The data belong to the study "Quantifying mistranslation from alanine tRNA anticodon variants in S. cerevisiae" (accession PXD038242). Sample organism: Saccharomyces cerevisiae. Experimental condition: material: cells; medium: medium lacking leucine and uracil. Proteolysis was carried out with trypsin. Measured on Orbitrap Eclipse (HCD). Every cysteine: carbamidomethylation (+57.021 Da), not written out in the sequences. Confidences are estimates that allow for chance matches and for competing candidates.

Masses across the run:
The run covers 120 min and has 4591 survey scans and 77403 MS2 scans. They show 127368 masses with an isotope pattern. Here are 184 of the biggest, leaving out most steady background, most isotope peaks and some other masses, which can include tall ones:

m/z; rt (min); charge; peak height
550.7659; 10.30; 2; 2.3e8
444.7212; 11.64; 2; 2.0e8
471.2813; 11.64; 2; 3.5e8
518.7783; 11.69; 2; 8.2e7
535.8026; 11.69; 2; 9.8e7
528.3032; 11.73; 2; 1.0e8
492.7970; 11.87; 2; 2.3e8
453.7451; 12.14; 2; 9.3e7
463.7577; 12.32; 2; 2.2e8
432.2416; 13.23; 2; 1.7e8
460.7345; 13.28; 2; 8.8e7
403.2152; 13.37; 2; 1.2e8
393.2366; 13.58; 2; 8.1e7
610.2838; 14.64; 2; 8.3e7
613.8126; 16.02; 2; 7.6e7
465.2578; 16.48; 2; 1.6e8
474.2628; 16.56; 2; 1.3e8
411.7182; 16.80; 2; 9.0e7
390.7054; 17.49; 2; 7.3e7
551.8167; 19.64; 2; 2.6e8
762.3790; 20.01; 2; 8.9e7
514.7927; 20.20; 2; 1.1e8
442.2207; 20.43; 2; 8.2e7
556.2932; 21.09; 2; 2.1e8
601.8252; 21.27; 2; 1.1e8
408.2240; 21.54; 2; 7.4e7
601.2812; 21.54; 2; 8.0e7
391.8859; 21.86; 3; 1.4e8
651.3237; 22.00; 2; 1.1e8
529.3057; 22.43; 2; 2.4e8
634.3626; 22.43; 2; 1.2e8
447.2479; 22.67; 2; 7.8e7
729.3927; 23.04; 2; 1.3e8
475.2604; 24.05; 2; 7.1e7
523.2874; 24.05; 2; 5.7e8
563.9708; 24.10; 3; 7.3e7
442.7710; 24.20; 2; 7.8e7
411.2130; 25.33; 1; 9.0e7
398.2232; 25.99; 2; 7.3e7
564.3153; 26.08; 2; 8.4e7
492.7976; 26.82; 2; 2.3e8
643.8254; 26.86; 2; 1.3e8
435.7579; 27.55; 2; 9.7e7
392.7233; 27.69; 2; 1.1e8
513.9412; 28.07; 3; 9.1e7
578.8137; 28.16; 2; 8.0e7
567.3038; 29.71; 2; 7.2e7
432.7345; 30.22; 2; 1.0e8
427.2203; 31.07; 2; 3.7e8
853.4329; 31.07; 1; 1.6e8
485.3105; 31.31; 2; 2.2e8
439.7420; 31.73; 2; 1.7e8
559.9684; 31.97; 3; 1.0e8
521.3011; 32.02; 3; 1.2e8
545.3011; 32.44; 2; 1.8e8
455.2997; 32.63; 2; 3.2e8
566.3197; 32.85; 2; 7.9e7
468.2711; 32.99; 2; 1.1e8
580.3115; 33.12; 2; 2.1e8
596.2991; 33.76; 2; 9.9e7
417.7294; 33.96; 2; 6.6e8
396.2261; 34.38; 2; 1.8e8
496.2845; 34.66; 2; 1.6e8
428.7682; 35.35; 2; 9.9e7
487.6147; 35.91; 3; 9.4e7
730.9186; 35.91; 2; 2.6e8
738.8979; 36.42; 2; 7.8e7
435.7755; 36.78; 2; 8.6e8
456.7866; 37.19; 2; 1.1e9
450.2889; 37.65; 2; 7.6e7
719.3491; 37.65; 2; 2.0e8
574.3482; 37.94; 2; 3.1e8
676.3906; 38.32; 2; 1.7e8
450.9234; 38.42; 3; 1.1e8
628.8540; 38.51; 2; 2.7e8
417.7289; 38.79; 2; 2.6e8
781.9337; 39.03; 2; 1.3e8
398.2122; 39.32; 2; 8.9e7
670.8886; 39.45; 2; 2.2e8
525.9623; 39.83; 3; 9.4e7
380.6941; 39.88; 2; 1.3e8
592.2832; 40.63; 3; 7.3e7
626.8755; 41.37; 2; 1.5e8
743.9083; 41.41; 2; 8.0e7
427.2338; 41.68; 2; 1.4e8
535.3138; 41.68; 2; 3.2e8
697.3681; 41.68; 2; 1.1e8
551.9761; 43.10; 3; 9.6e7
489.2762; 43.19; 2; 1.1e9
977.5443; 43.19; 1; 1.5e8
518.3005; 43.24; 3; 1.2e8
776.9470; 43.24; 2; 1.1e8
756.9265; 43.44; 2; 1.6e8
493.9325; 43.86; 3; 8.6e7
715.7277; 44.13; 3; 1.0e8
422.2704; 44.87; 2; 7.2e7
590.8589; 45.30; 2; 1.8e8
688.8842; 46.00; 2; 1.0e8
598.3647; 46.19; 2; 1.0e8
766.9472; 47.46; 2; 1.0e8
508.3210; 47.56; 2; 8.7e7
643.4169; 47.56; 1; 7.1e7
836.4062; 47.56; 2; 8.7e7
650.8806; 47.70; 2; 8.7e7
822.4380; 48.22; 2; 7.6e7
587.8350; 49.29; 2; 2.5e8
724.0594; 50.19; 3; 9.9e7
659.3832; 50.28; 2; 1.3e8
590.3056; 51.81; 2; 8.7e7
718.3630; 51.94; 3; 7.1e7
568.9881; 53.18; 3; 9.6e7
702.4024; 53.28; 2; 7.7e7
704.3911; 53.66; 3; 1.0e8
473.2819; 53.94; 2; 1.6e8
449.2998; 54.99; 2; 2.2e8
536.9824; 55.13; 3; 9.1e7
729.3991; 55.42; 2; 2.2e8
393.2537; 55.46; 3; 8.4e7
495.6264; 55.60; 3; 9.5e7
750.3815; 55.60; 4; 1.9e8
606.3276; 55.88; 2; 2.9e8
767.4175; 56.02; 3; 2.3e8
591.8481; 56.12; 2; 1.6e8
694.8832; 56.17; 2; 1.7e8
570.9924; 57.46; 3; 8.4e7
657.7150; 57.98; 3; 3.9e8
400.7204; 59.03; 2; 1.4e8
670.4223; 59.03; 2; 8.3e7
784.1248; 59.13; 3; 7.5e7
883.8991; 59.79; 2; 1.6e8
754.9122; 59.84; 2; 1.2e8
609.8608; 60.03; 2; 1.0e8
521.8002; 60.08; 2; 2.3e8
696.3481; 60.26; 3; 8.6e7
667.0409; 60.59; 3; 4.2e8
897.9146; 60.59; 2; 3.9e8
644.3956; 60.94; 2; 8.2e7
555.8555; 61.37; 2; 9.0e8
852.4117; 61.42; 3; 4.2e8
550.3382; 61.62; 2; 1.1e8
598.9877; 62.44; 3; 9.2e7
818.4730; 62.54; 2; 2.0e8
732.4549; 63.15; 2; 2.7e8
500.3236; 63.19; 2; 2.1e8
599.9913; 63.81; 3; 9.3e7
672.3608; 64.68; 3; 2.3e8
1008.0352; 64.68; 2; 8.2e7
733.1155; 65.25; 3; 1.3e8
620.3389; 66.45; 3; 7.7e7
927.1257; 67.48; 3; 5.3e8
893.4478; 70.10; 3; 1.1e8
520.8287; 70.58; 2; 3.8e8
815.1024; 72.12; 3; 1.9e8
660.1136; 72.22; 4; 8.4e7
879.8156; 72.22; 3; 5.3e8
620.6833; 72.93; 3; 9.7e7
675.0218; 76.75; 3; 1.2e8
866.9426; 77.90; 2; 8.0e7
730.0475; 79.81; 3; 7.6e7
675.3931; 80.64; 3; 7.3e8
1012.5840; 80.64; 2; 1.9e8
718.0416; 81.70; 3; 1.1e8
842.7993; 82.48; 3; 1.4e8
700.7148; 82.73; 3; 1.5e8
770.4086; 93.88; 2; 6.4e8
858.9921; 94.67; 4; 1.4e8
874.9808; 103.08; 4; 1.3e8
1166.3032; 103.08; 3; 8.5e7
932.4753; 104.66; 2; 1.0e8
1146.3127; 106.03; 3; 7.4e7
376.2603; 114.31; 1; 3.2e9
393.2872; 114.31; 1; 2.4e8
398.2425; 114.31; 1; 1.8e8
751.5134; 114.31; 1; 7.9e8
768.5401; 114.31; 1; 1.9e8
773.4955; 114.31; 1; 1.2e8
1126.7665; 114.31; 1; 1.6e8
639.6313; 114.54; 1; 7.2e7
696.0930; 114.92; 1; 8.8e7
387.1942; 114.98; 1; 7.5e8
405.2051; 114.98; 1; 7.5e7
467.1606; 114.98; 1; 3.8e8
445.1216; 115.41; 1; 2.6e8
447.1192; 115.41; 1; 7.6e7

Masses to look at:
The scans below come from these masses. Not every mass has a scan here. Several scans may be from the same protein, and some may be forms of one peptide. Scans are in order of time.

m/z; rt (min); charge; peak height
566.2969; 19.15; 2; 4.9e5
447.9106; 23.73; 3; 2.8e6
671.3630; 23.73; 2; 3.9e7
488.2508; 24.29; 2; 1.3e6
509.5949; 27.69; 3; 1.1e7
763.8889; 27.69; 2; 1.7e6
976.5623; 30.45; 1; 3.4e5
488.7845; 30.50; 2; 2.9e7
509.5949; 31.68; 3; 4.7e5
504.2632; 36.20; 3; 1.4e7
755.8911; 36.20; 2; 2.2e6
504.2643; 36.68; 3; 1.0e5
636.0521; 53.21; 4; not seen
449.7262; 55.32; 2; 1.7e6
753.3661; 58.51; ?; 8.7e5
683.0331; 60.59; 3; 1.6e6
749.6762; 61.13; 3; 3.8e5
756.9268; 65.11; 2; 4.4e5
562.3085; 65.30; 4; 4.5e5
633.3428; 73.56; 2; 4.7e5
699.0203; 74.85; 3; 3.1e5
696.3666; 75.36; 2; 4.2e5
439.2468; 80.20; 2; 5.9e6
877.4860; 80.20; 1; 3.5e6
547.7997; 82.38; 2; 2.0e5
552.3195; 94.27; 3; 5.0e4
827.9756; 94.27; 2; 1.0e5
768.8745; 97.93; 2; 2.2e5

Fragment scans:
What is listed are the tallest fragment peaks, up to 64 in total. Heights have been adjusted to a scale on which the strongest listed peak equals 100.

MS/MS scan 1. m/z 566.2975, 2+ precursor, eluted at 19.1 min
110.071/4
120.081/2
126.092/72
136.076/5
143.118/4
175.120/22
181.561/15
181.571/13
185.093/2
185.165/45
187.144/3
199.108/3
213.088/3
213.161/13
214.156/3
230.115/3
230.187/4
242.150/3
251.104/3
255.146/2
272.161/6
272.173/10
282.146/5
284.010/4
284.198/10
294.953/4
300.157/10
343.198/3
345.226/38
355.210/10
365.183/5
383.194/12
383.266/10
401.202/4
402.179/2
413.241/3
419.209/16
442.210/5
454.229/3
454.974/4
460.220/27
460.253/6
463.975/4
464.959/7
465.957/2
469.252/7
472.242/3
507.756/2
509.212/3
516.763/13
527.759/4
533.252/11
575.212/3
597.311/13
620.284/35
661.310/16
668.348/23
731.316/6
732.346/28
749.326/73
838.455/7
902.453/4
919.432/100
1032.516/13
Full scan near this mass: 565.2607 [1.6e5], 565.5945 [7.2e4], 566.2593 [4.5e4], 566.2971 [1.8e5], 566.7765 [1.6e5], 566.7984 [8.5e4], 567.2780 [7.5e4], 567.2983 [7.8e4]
Peptide: VLK(ac)ECDK(ac)R (90%)
Marked peaks: 919.432 y6 | 749.326 y5 | 126.092 imm. K(ac)-NH3 | 185.165 a2 | 345.226 y2 | 620.284 y4 | 460.220 y6^2 | 175.120 y1 | 516.763 y7^2 | 1032.516 y7 | 213.161 b2 | 284.198 int. LK(ac) | 300.157 int. K(ac)E | 383.266 b3 | 272.161 int. K(ac)E-CO | 731.316 y5-H2O | 460.253 y3 | 282.146 int. K(ac)E-H2O | 143.118 imm. K(ac) | 575.212 int. K(ac)ECD | 413.241 int. LK(ac)E | 507.756 y7-H2O^2

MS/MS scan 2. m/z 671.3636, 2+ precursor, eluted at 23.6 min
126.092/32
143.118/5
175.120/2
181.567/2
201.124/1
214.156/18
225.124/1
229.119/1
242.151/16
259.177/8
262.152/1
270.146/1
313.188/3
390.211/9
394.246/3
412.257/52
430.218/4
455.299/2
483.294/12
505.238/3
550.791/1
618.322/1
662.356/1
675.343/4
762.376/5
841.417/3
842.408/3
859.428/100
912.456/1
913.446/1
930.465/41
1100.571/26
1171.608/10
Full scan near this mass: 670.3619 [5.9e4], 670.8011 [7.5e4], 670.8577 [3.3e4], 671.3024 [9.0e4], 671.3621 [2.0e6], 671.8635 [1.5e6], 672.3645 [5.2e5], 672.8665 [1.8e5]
Peptide: K(ac)AK(ac)APSGLDQSR (90%)
Marked peaks: 859.428 y8 | 412.257 b3 | 930.465 y9 | 126.092 imm. K(ac)-NH3 | 1100.571 y10 | 214.156 a2 | 242.151 b2 | 483.294 b4 | 1171.608 y11 | 390.211 y3 | 762.376 y7 | 143.118 a1 | 430.218 y8^2 | 675.343 y6 | 842.408 y8-NH3 | 505.238 y4 | 841.417 y8-H2O | 394.246 b3-H2O | 313.188 int. AK(ac)A | 455.299 a4 | 175.120 y1 | 913.446 y9-NH3 | 912.456 y9-H2O | 262.152 y2 | 225.124 b2-NH3 | 229.119 int. LD | 662.356 p-H2O^2 | 201.124 int. LD-CO | 618.322 y5 | 550.791 y10^2

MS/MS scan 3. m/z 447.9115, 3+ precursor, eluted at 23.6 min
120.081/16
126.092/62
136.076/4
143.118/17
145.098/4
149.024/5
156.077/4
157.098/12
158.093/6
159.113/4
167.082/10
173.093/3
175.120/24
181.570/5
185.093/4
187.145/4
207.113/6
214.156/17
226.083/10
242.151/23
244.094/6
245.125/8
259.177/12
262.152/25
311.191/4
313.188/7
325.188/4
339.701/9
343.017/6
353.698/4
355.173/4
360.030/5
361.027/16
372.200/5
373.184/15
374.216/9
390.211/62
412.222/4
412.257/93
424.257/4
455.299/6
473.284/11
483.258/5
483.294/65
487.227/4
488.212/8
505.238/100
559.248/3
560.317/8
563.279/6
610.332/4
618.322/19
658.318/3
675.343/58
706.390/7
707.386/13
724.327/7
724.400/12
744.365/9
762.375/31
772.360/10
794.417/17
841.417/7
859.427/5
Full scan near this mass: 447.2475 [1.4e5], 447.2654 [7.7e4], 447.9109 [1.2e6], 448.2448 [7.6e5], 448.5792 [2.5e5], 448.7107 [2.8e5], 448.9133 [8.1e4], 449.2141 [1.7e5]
Same neutral mass as scan 2, in a different charge state and at about the same time. Shared peaks include scan 2's y1, y2, y3, y4, y5, y6, y7 and y8.
Peptide: K(ac)AK(ac)APSGLDQSR (85%)
Marked peaks: 505.238 y4 | 412.257 b3 | 483.294 b4 | 126.092 imm. K(ac)-NH3 | 390.211 y3 | 675.343 y6 | 762.375 y7 | 262.152 y2 | 175.120 y1 | 242.151 b2 | 618.322 y5 | 143.118 a1 | 214.156 a2 | 373.184 y3-NH3 | 724.400 b7 | 157.098 int. PS-CO | 167.082 int. PS-H2O | 744.365 y7-H2O | 245.125 y2-NH3 | 488.212 y4-NH3 | 841.417 y8-H2O | 706.390 b7-H2O | 313.188 int. AK(ac)A | 158.093 y1-NH3 | 244.094 int. DQ | 455.299 a4 | 859.427 y8 | 372.200 y3-H2O | 325.188 b6-H2O^2 | 487.227 y4-H2O | 185.093 int. PS | 353.698 b7-H2O^2 | 658.318 y6-NH3

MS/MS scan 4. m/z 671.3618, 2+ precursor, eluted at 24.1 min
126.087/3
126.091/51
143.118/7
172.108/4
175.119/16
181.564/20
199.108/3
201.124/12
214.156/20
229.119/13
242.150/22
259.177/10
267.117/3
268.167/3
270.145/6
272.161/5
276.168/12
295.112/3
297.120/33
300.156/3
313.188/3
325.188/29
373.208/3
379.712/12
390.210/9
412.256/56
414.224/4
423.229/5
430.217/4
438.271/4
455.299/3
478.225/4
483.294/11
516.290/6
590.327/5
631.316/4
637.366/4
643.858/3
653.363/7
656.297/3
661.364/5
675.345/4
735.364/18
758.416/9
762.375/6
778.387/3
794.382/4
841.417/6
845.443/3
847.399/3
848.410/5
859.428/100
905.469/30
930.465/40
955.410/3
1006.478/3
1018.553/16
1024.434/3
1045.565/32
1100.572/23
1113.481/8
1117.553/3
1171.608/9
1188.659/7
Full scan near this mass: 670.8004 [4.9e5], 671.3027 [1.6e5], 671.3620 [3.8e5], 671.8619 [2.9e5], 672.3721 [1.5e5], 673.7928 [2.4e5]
Same precursor as scan 2. Shared peaks include that scan's y3, y6, y7, y8, y8^2, y9, y10 and y11.
Peptide: K(ac)AK(ac)APSGLDQSR (90%)
Marked peaks: 859.428 y8 | 412.256 b3 | 126.091 imm. K(ac)-NH3 | 930.465 y9 | 325.188 b6-H2O^2 | 1100.572 y10 | 242.150 b2 | 214.156 a2 | 175.119 y1 | 229.119 int. LD | 201.124 int. LD-CO | 483.294 b4 | 390.210 y3 | 1171.608 y11 | 143.118 a1 | 762.375 y7 | 841.417 y8-H2O | 675.345 y6 | 430.217 y8^2 | 313.188 int. AK(ac)A | 455.299 a4

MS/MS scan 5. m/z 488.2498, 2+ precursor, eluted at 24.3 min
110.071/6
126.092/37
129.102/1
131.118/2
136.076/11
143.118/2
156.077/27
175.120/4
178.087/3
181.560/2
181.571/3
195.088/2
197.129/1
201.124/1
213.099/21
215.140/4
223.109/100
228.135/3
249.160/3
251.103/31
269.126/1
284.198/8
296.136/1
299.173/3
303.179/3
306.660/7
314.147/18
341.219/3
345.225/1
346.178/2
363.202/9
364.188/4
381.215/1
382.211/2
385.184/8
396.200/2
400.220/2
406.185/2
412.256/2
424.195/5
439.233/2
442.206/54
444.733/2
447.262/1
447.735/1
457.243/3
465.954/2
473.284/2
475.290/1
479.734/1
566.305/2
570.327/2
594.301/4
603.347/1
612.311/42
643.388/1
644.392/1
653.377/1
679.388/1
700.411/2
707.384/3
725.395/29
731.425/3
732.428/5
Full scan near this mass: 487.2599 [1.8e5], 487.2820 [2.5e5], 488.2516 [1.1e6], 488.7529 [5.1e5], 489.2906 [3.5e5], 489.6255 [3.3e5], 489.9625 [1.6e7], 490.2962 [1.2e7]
Peptide: SYLK(ac)GATGH (99%)
Marked peaks: 223.109 a2 | 442.206 y5 | 612.311 y6 | 126.092 imm. K(ac)-NH3 | 251.103 b2 | 725.395 y7 | 156.077 y1 | 213.099 y2 | 314.147 y3 | 136.076 imm. Y | 363.202 y7^2 | 284.198 int. LK(ac) | 385.184 y4 | 306.660 y6^2 | 110.071 imm. H | 424.195 y5-H2O | 364.188 b3 | 594.301 y6-H2O | 299.173 int. K(ac)GA | 341.219 int. LK(ac)G | 707.384 y7-H2O | 228.135 int. K(ac)G | 400.220 int. K(ac)GAT | 143.118 imm. K(ac) | 412.256 int. LK(ac)GA | 444.733 y8^2 | 346.178 b3-H2O | 195.088 y2-H2O | 479.734 p-NH3^2 | 296.136 y3-H2O | 447.262 int. YLK(ac)

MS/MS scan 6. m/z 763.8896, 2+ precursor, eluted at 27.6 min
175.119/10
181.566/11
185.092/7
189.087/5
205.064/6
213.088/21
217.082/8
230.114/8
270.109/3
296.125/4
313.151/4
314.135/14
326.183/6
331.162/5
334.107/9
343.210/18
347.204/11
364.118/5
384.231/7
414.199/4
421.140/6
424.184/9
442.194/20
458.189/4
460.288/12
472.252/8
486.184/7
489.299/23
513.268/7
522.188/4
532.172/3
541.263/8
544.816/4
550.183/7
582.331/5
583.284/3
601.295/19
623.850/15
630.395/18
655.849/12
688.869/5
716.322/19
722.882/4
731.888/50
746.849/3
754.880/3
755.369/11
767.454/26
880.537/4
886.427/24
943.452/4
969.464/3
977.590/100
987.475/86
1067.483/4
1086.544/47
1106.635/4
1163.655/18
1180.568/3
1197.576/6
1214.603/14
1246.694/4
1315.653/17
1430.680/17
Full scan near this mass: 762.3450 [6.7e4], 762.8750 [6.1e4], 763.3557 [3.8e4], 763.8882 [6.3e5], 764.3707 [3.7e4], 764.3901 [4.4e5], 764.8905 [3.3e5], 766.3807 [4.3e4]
Peptide: SEM(ox)GEPIHK(ac)IATR (99%)
Marked peaks: 977.590 y8 | 731.888 p-CH4SO^2 | 767.454 y6 | 489.299 y8^2 | 1163.655 y10 | 630.395 y5 | 623.850 y11-CH4SO^2 | 655.849 y11^2 | 460.288 y4 | 347.204 y3 | 755.369 p-NH3^2 | 175.119 y1 | 334.107 int. EM(ox)G | 217.082 b2 | 486.184 b5-CH4SO | 384.231 y6^2 | 550.183 b5 | 421.140 b4 | 189.087 a2 | 582.331 y10^2 | 364.118 b3 | 880.537 y7 | 1106.635 y9 | 1246.694 y11-CH4SO | 544.816 y9-H2O^2 | 522.188 a5 | 1067.483 b9 | 754.880 p-H2O^2 | 1180.568 b10 | 532.172 b5-H2O

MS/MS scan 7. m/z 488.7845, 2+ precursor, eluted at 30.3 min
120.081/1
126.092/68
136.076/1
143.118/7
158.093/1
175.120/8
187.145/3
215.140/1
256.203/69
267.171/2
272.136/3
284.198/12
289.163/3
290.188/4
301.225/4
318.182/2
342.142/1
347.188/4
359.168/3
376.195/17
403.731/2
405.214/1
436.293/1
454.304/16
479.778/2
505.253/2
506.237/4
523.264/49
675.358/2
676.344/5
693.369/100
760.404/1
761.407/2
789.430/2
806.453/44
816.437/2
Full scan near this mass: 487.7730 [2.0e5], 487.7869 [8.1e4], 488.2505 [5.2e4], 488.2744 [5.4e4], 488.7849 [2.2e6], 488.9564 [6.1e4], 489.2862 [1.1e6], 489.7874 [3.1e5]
Peptide: K(ac)LK(ac)FSNR (90%)
Marked peaks: 693.369 y5 | 256.203 a2 | 126.092 imm. K(ac)-NH3 | 523.264 y4 | 806.453 y6 | 376.195 y3 | 454.304 b3 | 284.198 b2 | 175.120 y1 | 143.118 a1 | 676.344 y5-NH3 | 347.188 y5^2 | 290.188 int. K(ac)F-CO | 506.237 y4-NH3 | 289.163 y2 | 359.168 y3-NH3 | 272.136 y2-NH3 | 318.182 int. K(ac)F | 403.731 y6^2 | 675.358 y5-H2O | 267.171 b2-NH3 | 789.430 y6-NH3 | 479.778 p-H2O^2 | 505.253 y4-H2O | 436.293 b3-H2O | 405.214 int. K(ac)FS | 158.093 y1-NH3 | 120.081 imm. F

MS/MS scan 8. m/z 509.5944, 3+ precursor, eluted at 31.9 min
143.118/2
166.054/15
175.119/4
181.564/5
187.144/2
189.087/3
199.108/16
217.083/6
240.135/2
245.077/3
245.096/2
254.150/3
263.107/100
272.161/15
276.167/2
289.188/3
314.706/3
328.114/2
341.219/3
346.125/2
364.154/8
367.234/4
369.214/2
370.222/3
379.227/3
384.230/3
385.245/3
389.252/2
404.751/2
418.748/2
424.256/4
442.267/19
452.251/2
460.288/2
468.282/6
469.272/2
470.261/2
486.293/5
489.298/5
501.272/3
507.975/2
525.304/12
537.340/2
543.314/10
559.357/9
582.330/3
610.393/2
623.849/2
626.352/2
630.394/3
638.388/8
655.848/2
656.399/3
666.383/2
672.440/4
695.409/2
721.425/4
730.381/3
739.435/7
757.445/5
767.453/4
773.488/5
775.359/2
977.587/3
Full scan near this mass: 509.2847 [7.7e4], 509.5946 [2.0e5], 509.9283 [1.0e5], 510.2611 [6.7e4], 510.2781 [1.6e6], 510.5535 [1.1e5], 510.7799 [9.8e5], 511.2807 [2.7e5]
The same neutral mass as scan 6, at another charge, but 4 min later. Recurring here: scan 6's y4, y5, y6, y6^2, y8, y8^2, y10^2 and y11^2.
Peptide: SEM(ox)GEPIHK(ac)IATR (90%)
Marked peaks: 217.083 b2 | 489.298 y8^2 | 175.119 y1 | 767.453 y6 | 189.087 a2 | 384.230 y6^2 | 977.587 y8 | 630.394 y5 | 582.330 y10^2 | 623.849 y11-CH4SO^2 | 143.118 imm. K(ac) | 276.167 y2 | 460.288 y4 | 655.848 y11^2

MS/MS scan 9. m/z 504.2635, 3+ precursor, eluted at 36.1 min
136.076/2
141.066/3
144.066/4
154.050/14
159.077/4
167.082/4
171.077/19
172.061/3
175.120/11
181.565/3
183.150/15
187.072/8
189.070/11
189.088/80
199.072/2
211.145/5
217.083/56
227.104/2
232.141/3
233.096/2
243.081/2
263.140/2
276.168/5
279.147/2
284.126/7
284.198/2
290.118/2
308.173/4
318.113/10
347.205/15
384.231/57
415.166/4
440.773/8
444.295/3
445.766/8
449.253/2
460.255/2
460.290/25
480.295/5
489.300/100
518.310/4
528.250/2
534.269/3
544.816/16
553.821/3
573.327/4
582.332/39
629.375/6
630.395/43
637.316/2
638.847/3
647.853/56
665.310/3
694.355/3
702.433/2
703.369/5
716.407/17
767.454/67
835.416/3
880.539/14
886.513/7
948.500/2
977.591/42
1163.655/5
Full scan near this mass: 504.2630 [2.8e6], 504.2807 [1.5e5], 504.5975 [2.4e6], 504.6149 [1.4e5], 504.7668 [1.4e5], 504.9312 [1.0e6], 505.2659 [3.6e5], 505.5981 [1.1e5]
Against scan 8, this peptide measures about 15.99 Da lighter. Recurring here: scan 8's y2, y4, y5, y6, y6^2, y8, y8^2 and y10^2. Moved by the same mass, divided by the ion's charge: scan 8's y11^2 to 647.853.
Peptide: SEMGEPIHK(ac)IATR (99%)
Marked peaks: 489.300 y8^2 | 189.088 a2 | 767.454 y6 | 384.231 y6^2 | 217.083 b2 | 647.853 y11^2 | 630.395 y5 | 977.591 y8 | 582.332 y10^2 | 460.290 y4 | 544.816 y9-H2O^2 | 183.150 int. PI-CO | 347.205 y3 | 880.539 y7 | 175.120 y1 | 189.070 int. MG | 318.113 int. EMG | 187.072 int. GE | 440.773 y7^2 | 284.126 int. GEP | 1163.655 y10 | 211.145 int. PI | 480.295 y8-H2O^2 | 276.168 y2 | 703.369 y12-H2O^2 | 518.310 int. PIHK(ac) | 415.166 int. MGEP | 159.077 int. GE-CO | 308.173 int. HK(ac) | 573.327 y10-H2O^2 | 553.821 y9^2 | 638.847 y11-H2O^2 | 227.104 int. EP | 199.072 b2-H2O | 702.433 int. PIHK(ac)IA | 284.198 int. K(ac)I

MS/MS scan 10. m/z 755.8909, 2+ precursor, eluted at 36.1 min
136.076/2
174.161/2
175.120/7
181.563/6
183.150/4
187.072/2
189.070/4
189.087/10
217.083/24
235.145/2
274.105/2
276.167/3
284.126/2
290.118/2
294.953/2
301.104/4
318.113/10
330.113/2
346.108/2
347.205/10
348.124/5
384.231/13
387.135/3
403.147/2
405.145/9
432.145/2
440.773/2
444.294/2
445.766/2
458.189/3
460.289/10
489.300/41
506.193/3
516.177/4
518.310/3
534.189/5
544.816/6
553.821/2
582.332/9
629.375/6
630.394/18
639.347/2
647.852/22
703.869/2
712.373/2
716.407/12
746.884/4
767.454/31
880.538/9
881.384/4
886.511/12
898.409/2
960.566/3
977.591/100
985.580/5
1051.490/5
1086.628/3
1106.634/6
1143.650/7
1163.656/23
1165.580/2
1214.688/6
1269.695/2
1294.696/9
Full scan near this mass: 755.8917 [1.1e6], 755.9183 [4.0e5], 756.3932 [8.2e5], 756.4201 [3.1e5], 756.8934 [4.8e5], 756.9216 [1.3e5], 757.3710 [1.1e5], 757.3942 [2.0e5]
The same neutral mass as scan 9, at another charge and at about the same time. The peaks in common include that scan's y7, y7^2, y8, y8^2, y9^2, y10, y10^2 and y11^2.
Peptide: SEMGEPIHK(ac)IATR (99%)
Marked peaks: 977.591 y8 | 489.300 y8^2 | 767.454 y6 | 217.083 b2 | 1163.656 y10 | 647.852 y11^2 | 630.394 y5 | 384.231 y6^2 | 189.087 a2 | 460.289 y4 | 318.113 int. EMG | 347.205 y3 | 880.538 y7 | 582.332 y10^2 | 405.145 b4 | 1294.696 y11 | 175.120 y1 | 1106.634 y9 | 544.816 y9-H2O^2 | 534.189 b5 | 348.124 b3 | 1051.490 b9 | 746.884 p-H2O^2 | 516.177 b5-H2O | 189.070 int. MG | 881.384 b8 | 387.135 b4-H2O | 276.167 y2 | 960.566 y8-NH3 | 506.193 a5 | 518.310 int. PIHK(ac) | 187.072 int. GE | 330.113 b3-H2O | 284.126 int. GEP | 553.821 y9^2 | 440.773 y7^2 | 712.373 y12^2

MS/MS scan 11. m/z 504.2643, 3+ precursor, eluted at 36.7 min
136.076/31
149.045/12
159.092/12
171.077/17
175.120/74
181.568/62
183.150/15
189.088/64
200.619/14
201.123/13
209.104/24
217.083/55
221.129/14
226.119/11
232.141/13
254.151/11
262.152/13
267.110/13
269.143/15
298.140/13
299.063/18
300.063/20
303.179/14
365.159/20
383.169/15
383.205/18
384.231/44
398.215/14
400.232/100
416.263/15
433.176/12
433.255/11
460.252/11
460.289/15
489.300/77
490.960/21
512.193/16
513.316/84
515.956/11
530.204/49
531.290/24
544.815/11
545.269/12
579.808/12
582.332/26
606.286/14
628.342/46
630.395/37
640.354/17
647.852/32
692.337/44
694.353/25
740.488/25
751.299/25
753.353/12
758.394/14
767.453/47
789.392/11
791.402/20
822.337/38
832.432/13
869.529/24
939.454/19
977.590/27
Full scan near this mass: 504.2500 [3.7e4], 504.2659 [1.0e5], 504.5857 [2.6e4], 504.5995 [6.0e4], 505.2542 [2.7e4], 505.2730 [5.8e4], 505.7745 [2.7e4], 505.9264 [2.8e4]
Same precursor as scan 9. Recurring here: scan 9's y4, y5, y6, y6^2, y8, y8^2, y10^2 and y11^2.
Peptide: SEMGEPIHK(ac)IATR (99%)
Marked peaks: 489.300 y8^2 | 175.120 y1 | 189.088 a2 | 217.083 b2 | 767.453 y6 | 384.231 y6^2 | 630.395 y5 | 647.852 y11^2 | 977.590 y8 | 582.332 y10^2 | 460.289 y4 | 544.815 y9-H2O^2

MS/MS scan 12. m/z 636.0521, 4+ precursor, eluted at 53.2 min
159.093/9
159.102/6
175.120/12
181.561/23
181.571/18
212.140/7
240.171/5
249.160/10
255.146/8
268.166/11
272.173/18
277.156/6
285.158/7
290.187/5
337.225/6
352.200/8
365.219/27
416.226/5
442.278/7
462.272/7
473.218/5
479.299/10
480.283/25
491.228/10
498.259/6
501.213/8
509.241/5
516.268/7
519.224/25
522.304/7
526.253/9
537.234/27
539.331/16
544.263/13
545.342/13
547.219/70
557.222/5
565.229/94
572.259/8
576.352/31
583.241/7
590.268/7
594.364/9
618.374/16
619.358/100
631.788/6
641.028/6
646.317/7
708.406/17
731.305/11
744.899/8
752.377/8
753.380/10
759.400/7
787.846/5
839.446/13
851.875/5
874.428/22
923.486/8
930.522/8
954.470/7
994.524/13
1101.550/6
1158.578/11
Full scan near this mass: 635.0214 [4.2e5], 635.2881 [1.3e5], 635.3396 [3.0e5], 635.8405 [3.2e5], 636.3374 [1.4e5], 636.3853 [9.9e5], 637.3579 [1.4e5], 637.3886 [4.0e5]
Peptide: GGGHHSFEDAHTPMLQMYSK(ac)IR (90%)
Marked peaks: 708.406 y5 | 839.446 y6 | 545.342 y4 | 175.120 y1 | 731.305 b14^2 | 516.268 y12^3 | 631.788 p-NH3^4 | 787.846 b15^2 | 851.875 b16^2

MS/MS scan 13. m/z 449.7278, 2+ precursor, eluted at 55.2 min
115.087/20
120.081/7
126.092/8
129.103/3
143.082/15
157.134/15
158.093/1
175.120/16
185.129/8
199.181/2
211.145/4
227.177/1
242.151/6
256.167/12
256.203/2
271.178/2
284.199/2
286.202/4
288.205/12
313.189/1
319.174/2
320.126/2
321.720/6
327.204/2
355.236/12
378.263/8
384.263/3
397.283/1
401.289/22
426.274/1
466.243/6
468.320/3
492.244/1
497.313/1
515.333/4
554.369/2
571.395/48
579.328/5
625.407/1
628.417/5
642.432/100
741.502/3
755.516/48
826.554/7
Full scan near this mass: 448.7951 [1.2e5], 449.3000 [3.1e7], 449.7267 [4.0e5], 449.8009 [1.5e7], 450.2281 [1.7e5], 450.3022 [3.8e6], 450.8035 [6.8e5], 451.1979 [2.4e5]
Peptide: DGFLFGSR (75%)
Marked peaks: 175.120 y1 | 120.081 imm. F | 466.243 y4 | 579.328 y5 | 319.174 y3 | 320.126 b3 | 158.093 y1-NH3

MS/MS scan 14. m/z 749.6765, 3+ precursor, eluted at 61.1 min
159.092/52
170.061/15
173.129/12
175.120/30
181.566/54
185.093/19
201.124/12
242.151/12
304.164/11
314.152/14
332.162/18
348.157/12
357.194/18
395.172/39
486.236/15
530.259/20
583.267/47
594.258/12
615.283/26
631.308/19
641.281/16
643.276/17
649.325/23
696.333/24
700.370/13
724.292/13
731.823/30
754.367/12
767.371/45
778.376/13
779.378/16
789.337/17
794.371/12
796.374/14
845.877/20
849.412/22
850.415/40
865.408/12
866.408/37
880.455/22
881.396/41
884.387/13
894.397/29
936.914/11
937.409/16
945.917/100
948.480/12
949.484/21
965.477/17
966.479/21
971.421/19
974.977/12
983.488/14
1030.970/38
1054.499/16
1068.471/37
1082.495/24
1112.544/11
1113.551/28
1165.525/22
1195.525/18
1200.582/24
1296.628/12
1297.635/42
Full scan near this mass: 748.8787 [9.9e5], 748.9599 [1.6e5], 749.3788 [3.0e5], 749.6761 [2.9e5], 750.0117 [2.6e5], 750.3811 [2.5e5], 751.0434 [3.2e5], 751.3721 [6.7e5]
Peptide: no confident match

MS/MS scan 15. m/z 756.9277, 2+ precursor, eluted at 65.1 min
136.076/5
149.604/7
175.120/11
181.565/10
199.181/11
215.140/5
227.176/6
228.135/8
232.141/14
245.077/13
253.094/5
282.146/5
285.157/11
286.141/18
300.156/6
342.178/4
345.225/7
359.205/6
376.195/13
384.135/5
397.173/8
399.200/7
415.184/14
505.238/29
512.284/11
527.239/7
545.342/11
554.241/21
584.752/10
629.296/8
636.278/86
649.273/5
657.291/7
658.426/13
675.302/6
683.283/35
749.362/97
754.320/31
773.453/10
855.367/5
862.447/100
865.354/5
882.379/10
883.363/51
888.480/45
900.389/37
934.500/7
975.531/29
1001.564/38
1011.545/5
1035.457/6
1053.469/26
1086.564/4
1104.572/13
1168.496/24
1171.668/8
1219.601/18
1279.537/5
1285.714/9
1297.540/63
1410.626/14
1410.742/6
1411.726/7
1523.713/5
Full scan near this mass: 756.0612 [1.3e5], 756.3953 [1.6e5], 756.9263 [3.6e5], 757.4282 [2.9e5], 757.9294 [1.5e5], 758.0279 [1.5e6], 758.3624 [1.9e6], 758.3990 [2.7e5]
Peptide: INNK(ac)IDDISLIGR (99%)
Marked peaks: 888.480 y8 | 1001.564 y9 | 232.141 y2 | 658.426 y6 | 545.342 y5 | 512.284 b4 | 175.120 y1 | 773.453 y7 | 1285.714 y11 | 1171.668 y10 | 228.135 b2 | 345.225 y3 | 342.178 b3

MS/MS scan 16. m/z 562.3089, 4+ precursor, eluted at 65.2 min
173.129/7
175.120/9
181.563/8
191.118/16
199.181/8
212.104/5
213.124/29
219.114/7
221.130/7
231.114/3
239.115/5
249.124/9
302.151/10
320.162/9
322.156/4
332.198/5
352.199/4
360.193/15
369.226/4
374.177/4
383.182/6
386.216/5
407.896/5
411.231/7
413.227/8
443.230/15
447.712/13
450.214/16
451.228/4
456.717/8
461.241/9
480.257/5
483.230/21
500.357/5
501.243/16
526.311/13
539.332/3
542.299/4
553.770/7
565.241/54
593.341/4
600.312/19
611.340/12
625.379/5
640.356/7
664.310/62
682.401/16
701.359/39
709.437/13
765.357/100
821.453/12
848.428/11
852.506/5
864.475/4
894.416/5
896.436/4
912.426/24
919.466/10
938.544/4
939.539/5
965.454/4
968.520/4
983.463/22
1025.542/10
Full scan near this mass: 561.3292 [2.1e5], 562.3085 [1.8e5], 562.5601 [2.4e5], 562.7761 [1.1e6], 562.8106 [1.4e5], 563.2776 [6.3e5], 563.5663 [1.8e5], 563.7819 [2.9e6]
Peptide: K(ac)ATHILDFGPGGASGLGVLTHR (90%)
Marked peaks: 682.401 y6 | 526.311 y4 | 611.340 y13^2 | 821.453 b7 | 1025.542 b9 | 175.120 y1 | 413.227 y3 | 411.231 b7^2 | 939.539 y9 | 852.506 y8 | 625.379 y5 | 480.257 b4 | 407.896 y13^3 | 593.341 b5 | 968.520 b8

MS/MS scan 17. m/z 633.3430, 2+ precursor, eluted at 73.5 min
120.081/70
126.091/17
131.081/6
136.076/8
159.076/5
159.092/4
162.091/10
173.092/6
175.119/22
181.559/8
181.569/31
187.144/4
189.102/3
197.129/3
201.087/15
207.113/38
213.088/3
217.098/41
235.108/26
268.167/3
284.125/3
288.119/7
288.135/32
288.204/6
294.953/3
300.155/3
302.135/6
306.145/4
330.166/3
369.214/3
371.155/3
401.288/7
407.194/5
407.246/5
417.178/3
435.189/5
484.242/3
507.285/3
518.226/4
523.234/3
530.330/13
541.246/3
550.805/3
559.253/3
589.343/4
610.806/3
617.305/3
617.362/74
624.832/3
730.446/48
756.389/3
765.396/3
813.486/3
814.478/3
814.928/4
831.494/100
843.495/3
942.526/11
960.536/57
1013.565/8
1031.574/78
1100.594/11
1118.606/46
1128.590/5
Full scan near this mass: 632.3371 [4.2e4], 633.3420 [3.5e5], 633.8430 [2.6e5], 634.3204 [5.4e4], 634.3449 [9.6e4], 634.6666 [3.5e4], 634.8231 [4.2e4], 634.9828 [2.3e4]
Peptide: FSAETLSELIR (99%)
Marked peaks: 831.494 y7 | 1031.574 y9 | 617.362 y5 | 120.081 imm. F | 960.536 y8 | 730.446 y6 | 1118.606 y10 | 217.098 b2-H2O | 207.113 a2 | 288.135 b3-H2O | 235.108 b2 | 175.119 y1 | 201.087 int. AE | 530.330 y4 | 942.526 y8-H2O | 1100.594 y10-H2O | 1013.565 y9-H2O | 288.119 int. SAE | 401.288 y3 | 173.092 int. AE-CO | 302.135 int. AET | 131.081 int. SA-CO | 288.204 y2 | 407.246 y7-H2O^2 | 159.076 int. SA | 435.189 b4 | 407.194 a4 | 306.145 b3 | 518.226 b5-H2O | 284.125 int. AET-H2O | 813.486 y7-H2O | 507.285 y9-H2O^2 | 550.805 y10-H2O^2 | 417.178 b4-H2O | 330.166 int. LSE | 624.832 p-NH3^2

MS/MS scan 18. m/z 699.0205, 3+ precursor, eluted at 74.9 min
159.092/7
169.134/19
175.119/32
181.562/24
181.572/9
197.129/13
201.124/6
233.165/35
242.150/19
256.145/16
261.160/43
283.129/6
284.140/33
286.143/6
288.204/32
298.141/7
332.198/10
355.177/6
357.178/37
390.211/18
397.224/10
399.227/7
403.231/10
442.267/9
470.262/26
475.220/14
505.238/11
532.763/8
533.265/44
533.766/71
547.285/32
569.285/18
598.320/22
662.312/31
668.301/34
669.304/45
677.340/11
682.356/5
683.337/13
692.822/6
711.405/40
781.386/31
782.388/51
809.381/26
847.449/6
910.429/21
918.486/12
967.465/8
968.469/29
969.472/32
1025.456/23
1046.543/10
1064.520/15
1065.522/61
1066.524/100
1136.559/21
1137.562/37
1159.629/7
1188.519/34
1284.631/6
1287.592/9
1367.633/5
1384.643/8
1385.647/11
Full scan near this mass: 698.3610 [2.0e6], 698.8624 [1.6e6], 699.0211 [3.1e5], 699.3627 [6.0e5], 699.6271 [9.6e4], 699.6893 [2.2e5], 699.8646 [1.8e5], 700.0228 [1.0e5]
Peptide: AK(ac)DIQIPVYDTFDGSDLR (98%)
Marked peaks: 711.405 b6 | 357.178 b3 | 1188.519 y10 | 547.285 y5 | 288.204 y2 | 175.119 y1 | 662.312 y6 | 809.381 y7 | 470.262 b4 | 1025.456 y9 | 598.320 b5 | 910.429 y8 | 242.150 b2 | 475.220 int. PVYD | 1385.647 y12 13C | 403.231 y3 | 1287.592 y11 | 442.267 a4 | 1384.643 y12 | 399.227 int. K(ac)DI | 692.822 y12^2

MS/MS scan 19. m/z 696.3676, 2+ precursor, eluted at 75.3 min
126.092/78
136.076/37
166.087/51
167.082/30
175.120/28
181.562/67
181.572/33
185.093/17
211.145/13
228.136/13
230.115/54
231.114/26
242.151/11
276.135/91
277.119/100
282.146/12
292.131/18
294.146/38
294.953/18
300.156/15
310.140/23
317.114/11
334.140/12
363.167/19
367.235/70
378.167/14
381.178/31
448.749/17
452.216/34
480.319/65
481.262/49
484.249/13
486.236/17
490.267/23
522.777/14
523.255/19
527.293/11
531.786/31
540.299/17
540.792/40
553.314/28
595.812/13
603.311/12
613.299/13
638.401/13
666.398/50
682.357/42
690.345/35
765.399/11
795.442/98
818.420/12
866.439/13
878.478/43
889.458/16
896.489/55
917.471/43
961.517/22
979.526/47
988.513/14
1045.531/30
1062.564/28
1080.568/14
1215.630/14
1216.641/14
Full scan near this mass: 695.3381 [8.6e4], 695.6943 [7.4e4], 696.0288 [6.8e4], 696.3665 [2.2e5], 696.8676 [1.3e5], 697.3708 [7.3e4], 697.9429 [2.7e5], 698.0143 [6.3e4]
Peptide: LPVK(ac)WETTTQF (98%)
Marked peaks: 277.119 y2-NH3 | 795.442 b6 | 276.135 y2-H2O | 126.092 imm. K(ac)-NH3 | 367.235 int. PVK(ac) | 480.319 b4 | 896.489 b7 | 166.087 y1 | 666.398 b5 | 979.526 b8-H2O | 878.478 b7-H2O | 682.357 int. PVK(ac)WE | 540.792 b9-H2O^2 | 294.146 y2 | 553.314 int. PVK(ac)W | 490.267 b8-H2O^2 | 486.236 int. K(ac)WE | 448.749 b7^2 | 1080.568 b9-H2O | 378.167 y3-NH3 | 638.401 a5 | 211.145 b2

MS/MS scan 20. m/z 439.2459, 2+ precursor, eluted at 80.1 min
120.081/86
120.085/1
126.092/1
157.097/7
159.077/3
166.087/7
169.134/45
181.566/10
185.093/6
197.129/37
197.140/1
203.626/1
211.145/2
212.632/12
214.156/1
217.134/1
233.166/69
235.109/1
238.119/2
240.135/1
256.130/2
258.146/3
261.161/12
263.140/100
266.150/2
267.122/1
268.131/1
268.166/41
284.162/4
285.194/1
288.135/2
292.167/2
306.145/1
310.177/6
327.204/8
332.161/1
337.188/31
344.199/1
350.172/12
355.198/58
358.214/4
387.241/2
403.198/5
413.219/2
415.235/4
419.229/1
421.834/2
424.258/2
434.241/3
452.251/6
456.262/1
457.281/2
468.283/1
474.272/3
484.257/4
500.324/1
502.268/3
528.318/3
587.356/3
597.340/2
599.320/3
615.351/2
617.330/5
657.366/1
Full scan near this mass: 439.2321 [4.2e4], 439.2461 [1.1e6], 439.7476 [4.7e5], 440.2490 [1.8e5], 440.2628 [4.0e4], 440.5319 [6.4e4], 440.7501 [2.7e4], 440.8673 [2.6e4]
Peptide: FLPVASPF (99%)
Marked peaks: 263.140 y2 | 120.081 imm. F | 233.166 a2 | 355.198 int. PVAS | 169.134 int. PV-CO | 268.166 int. PVA | 197.129 int. PV | 350.172 y3 | 261.161 b2 | 166.087 y1 | 157.097 int. SP-CO | 185.093 int. SP | 452.251 int. PVASP | 403.198 y4-H2O | 617.330 y6 | 358.214 b3 | 528.318 b5 | 159.077 int. AS | 599.320 y6-H2O | 587.356 a6 | 502.268 y5-H2O | 258.146 int. VAS | 615.351 b6 | 238.119 int. ASP-H2O | 597.340 b6-H2O | 457.281 b4 | 256.130 int. ASP | 211.145 int. LP | 332.161 y3-H2O | 500.324 a5 | 240.135 int. VAS-H2O

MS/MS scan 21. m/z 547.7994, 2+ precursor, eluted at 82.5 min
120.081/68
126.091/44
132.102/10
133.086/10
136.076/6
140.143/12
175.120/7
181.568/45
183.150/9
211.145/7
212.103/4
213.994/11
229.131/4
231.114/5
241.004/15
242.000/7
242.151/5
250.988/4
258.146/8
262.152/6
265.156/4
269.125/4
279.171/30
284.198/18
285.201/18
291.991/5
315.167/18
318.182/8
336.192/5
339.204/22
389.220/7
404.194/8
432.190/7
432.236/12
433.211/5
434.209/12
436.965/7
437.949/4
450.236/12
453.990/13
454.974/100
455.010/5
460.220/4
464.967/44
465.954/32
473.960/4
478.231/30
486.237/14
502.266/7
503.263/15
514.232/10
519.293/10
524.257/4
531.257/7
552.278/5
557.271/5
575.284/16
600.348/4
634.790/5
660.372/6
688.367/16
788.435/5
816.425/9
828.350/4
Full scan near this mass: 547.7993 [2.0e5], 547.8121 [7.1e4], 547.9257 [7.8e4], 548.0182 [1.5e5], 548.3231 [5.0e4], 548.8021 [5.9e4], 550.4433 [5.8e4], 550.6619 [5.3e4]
Peptide: SK(ac)GYPIQFL (85%) / (ac)-SKGYPIQFL (10%)
Marked peaks (top candidate): 120.081 imm. F | 126.091 imm. K(ac)-NH3 | 279.171 y2 | 478.231 b4 | 339.204 int. PIQ | 315.167 b3 | 688.367 b6 | 575.284 b5 | 450.236 a4 | 132.102 y1 | 816.425 b7 | 258.146 b2 | 502.266 int. YPIQ | 389.220 y3-H2O | 136.076 imm. Y | 660.372 a6 | 788.435 a7 | 557.271 b5-H2O | 460.220 b4-H2O

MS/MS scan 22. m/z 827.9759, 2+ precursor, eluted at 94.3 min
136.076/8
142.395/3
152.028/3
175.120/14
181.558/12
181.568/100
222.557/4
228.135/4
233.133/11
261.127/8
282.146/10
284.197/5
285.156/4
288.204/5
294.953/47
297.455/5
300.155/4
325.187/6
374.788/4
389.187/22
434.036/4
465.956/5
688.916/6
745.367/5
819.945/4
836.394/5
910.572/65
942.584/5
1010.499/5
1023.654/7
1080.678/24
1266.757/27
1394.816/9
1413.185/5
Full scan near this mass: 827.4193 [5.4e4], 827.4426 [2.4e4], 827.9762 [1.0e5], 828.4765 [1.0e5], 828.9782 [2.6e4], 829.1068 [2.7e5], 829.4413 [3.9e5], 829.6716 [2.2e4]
Peptide: M(ox)LQWGIPLIK(ac)ELR (99%)
Marked peaks: 910.572 y7 | 1266.757 y10 | 1080.678 y9 | 389.187 b3 | 175.120 y1 | 233.133 a2 | 282.146 int. K(ac)E-H2O | 1394.816 y11 | 261.127 b2 | 1023.654 y8 | 688.916 y11-H2O^2 | 325.187 b3-CH4SO | 288.204 y2 | 745.367 b6 | 284.197 int. IK(ac) | 300.155 int. K(ac)E

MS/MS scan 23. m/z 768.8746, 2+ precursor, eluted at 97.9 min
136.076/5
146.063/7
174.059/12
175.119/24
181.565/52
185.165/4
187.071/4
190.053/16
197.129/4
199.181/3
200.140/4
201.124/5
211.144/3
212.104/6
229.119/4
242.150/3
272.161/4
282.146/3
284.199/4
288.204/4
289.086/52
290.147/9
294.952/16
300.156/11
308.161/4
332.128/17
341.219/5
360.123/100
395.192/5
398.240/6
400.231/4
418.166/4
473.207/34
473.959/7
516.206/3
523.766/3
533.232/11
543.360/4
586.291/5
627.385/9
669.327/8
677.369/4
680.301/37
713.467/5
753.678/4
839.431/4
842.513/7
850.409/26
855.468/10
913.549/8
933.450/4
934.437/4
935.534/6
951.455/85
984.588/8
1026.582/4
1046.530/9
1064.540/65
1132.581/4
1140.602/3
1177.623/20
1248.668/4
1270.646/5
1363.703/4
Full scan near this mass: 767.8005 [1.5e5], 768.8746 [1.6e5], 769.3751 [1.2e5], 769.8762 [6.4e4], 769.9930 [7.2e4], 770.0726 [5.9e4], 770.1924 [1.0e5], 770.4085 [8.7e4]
Peptide: (ac)-MDALLTK(ac)FNEDR (99%)
Marked peaks: 360.123 b3 | 951.455 y7 | 1064.540 y8 | 289.086 b2 | 680.301 y5 | 473.207 b4 | 850.409 y6 | 175.119 y1 | 1177.623 y9 | 332.128 a3 | 174.059 b1 | 533.232 y4 | 300.156 int. DAL | 1046.530 y8-H2O | 290.147 y2 | 669.327 b6-H2O | 146.063 a1 | 586.291 b5 | 934.437 y7-NH3 | 272.161 int. TK(ac) | 933.450 y7-H2O | 1248.668 y10 | 187.071 int. DA | 839.431 b7-H2O | 523.766 y8-H2O^2 | 516.206 y4-NH3

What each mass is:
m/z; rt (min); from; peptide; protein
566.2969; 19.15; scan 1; VLK(ac)ECDK(ac)R; POL31
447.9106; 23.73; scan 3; K(ac)AK(ac)APSGLDQSR; FAS1
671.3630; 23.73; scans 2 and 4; K(ac)AK(ac)APSGLDQSR; FAS1
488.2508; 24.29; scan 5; SYLK(ac)GATGH; FAS1
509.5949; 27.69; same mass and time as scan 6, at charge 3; SEM(ox)GEPIHK(ac)IATR; FAS1
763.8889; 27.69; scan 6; SEM(ox)GEPIHK(ac)IATR; FAS1
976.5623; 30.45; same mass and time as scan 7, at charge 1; K(ac)LK(ac)FSNR; FAS1
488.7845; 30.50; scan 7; K(ac)LK(ac)FSNR; FAS1
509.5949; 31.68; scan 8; SEM(ox)GEPIHK(ac)IATR; FAS1
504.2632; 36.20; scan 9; SEMGEPIHK(ac)IATR; FAS1
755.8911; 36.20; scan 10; SEMGEPIHK(ac)IATR; FAS1
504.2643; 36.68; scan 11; SEMGEPIHK(ac)IATR; FAS1
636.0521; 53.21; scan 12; GGGHHSFEDAHTPMLQMYSK(ac)IR; FAS1
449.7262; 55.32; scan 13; DGFLFGSR (uncertain); FAS1, if the peptide is right
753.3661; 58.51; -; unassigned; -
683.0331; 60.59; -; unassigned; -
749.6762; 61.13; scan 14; unassigned; -
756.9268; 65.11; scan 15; INNK(ac)IDDISLIGR; POL31
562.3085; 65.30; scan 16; K(ac)ATHILDFGPGGASGLGVLTHR; FAS1
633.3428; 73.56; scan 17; FSAETLSELIR; FAS1
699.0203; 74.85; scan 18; AK(ac)DIQIPVYDTFDGSDLR; FAS1
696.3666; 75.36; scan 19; LPVK(ac)WETTTQF; FAS1
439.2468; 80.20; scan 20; FLPVASPF; FAS1
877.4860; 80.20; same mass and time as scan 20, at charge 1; FLPVASPF; FAS1
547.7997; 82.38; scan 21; SK(ac)GYPIQFL (site uncertain); FAS1
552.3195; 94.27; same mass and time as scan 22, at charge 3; M(ox)LQWGIPLIK(ac)ELR; FAS1
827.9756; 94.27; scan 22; M(ox)LQWGIPLIK(ac)ELR; FAS1
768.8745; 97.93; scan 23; (ac)-MDALLTK(ac)FNEDR; POL31

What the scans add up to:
- Scans 1, 15 and 23: 3 peptides of DNA polymerase delta small subunit (POL31, P46957). These scans cover residues 1-12, 68-75 and 244-256 of its 487 residues.
- Scans 2, 3, 4, 5, 6, 7, 8, 9, 10, 11, 12, 16, 17, 18, 19, 20, 21 and 22: 12 peptides of Fatty acid synthase subunit beta (FAS1, P07149). These scans cover residues 190-200, 265-273, 395-406, 413-427, 452-469, 486-518, 658-679, 737-758 and 848-860 of its 2051 residues. Scan 13 may belong here too.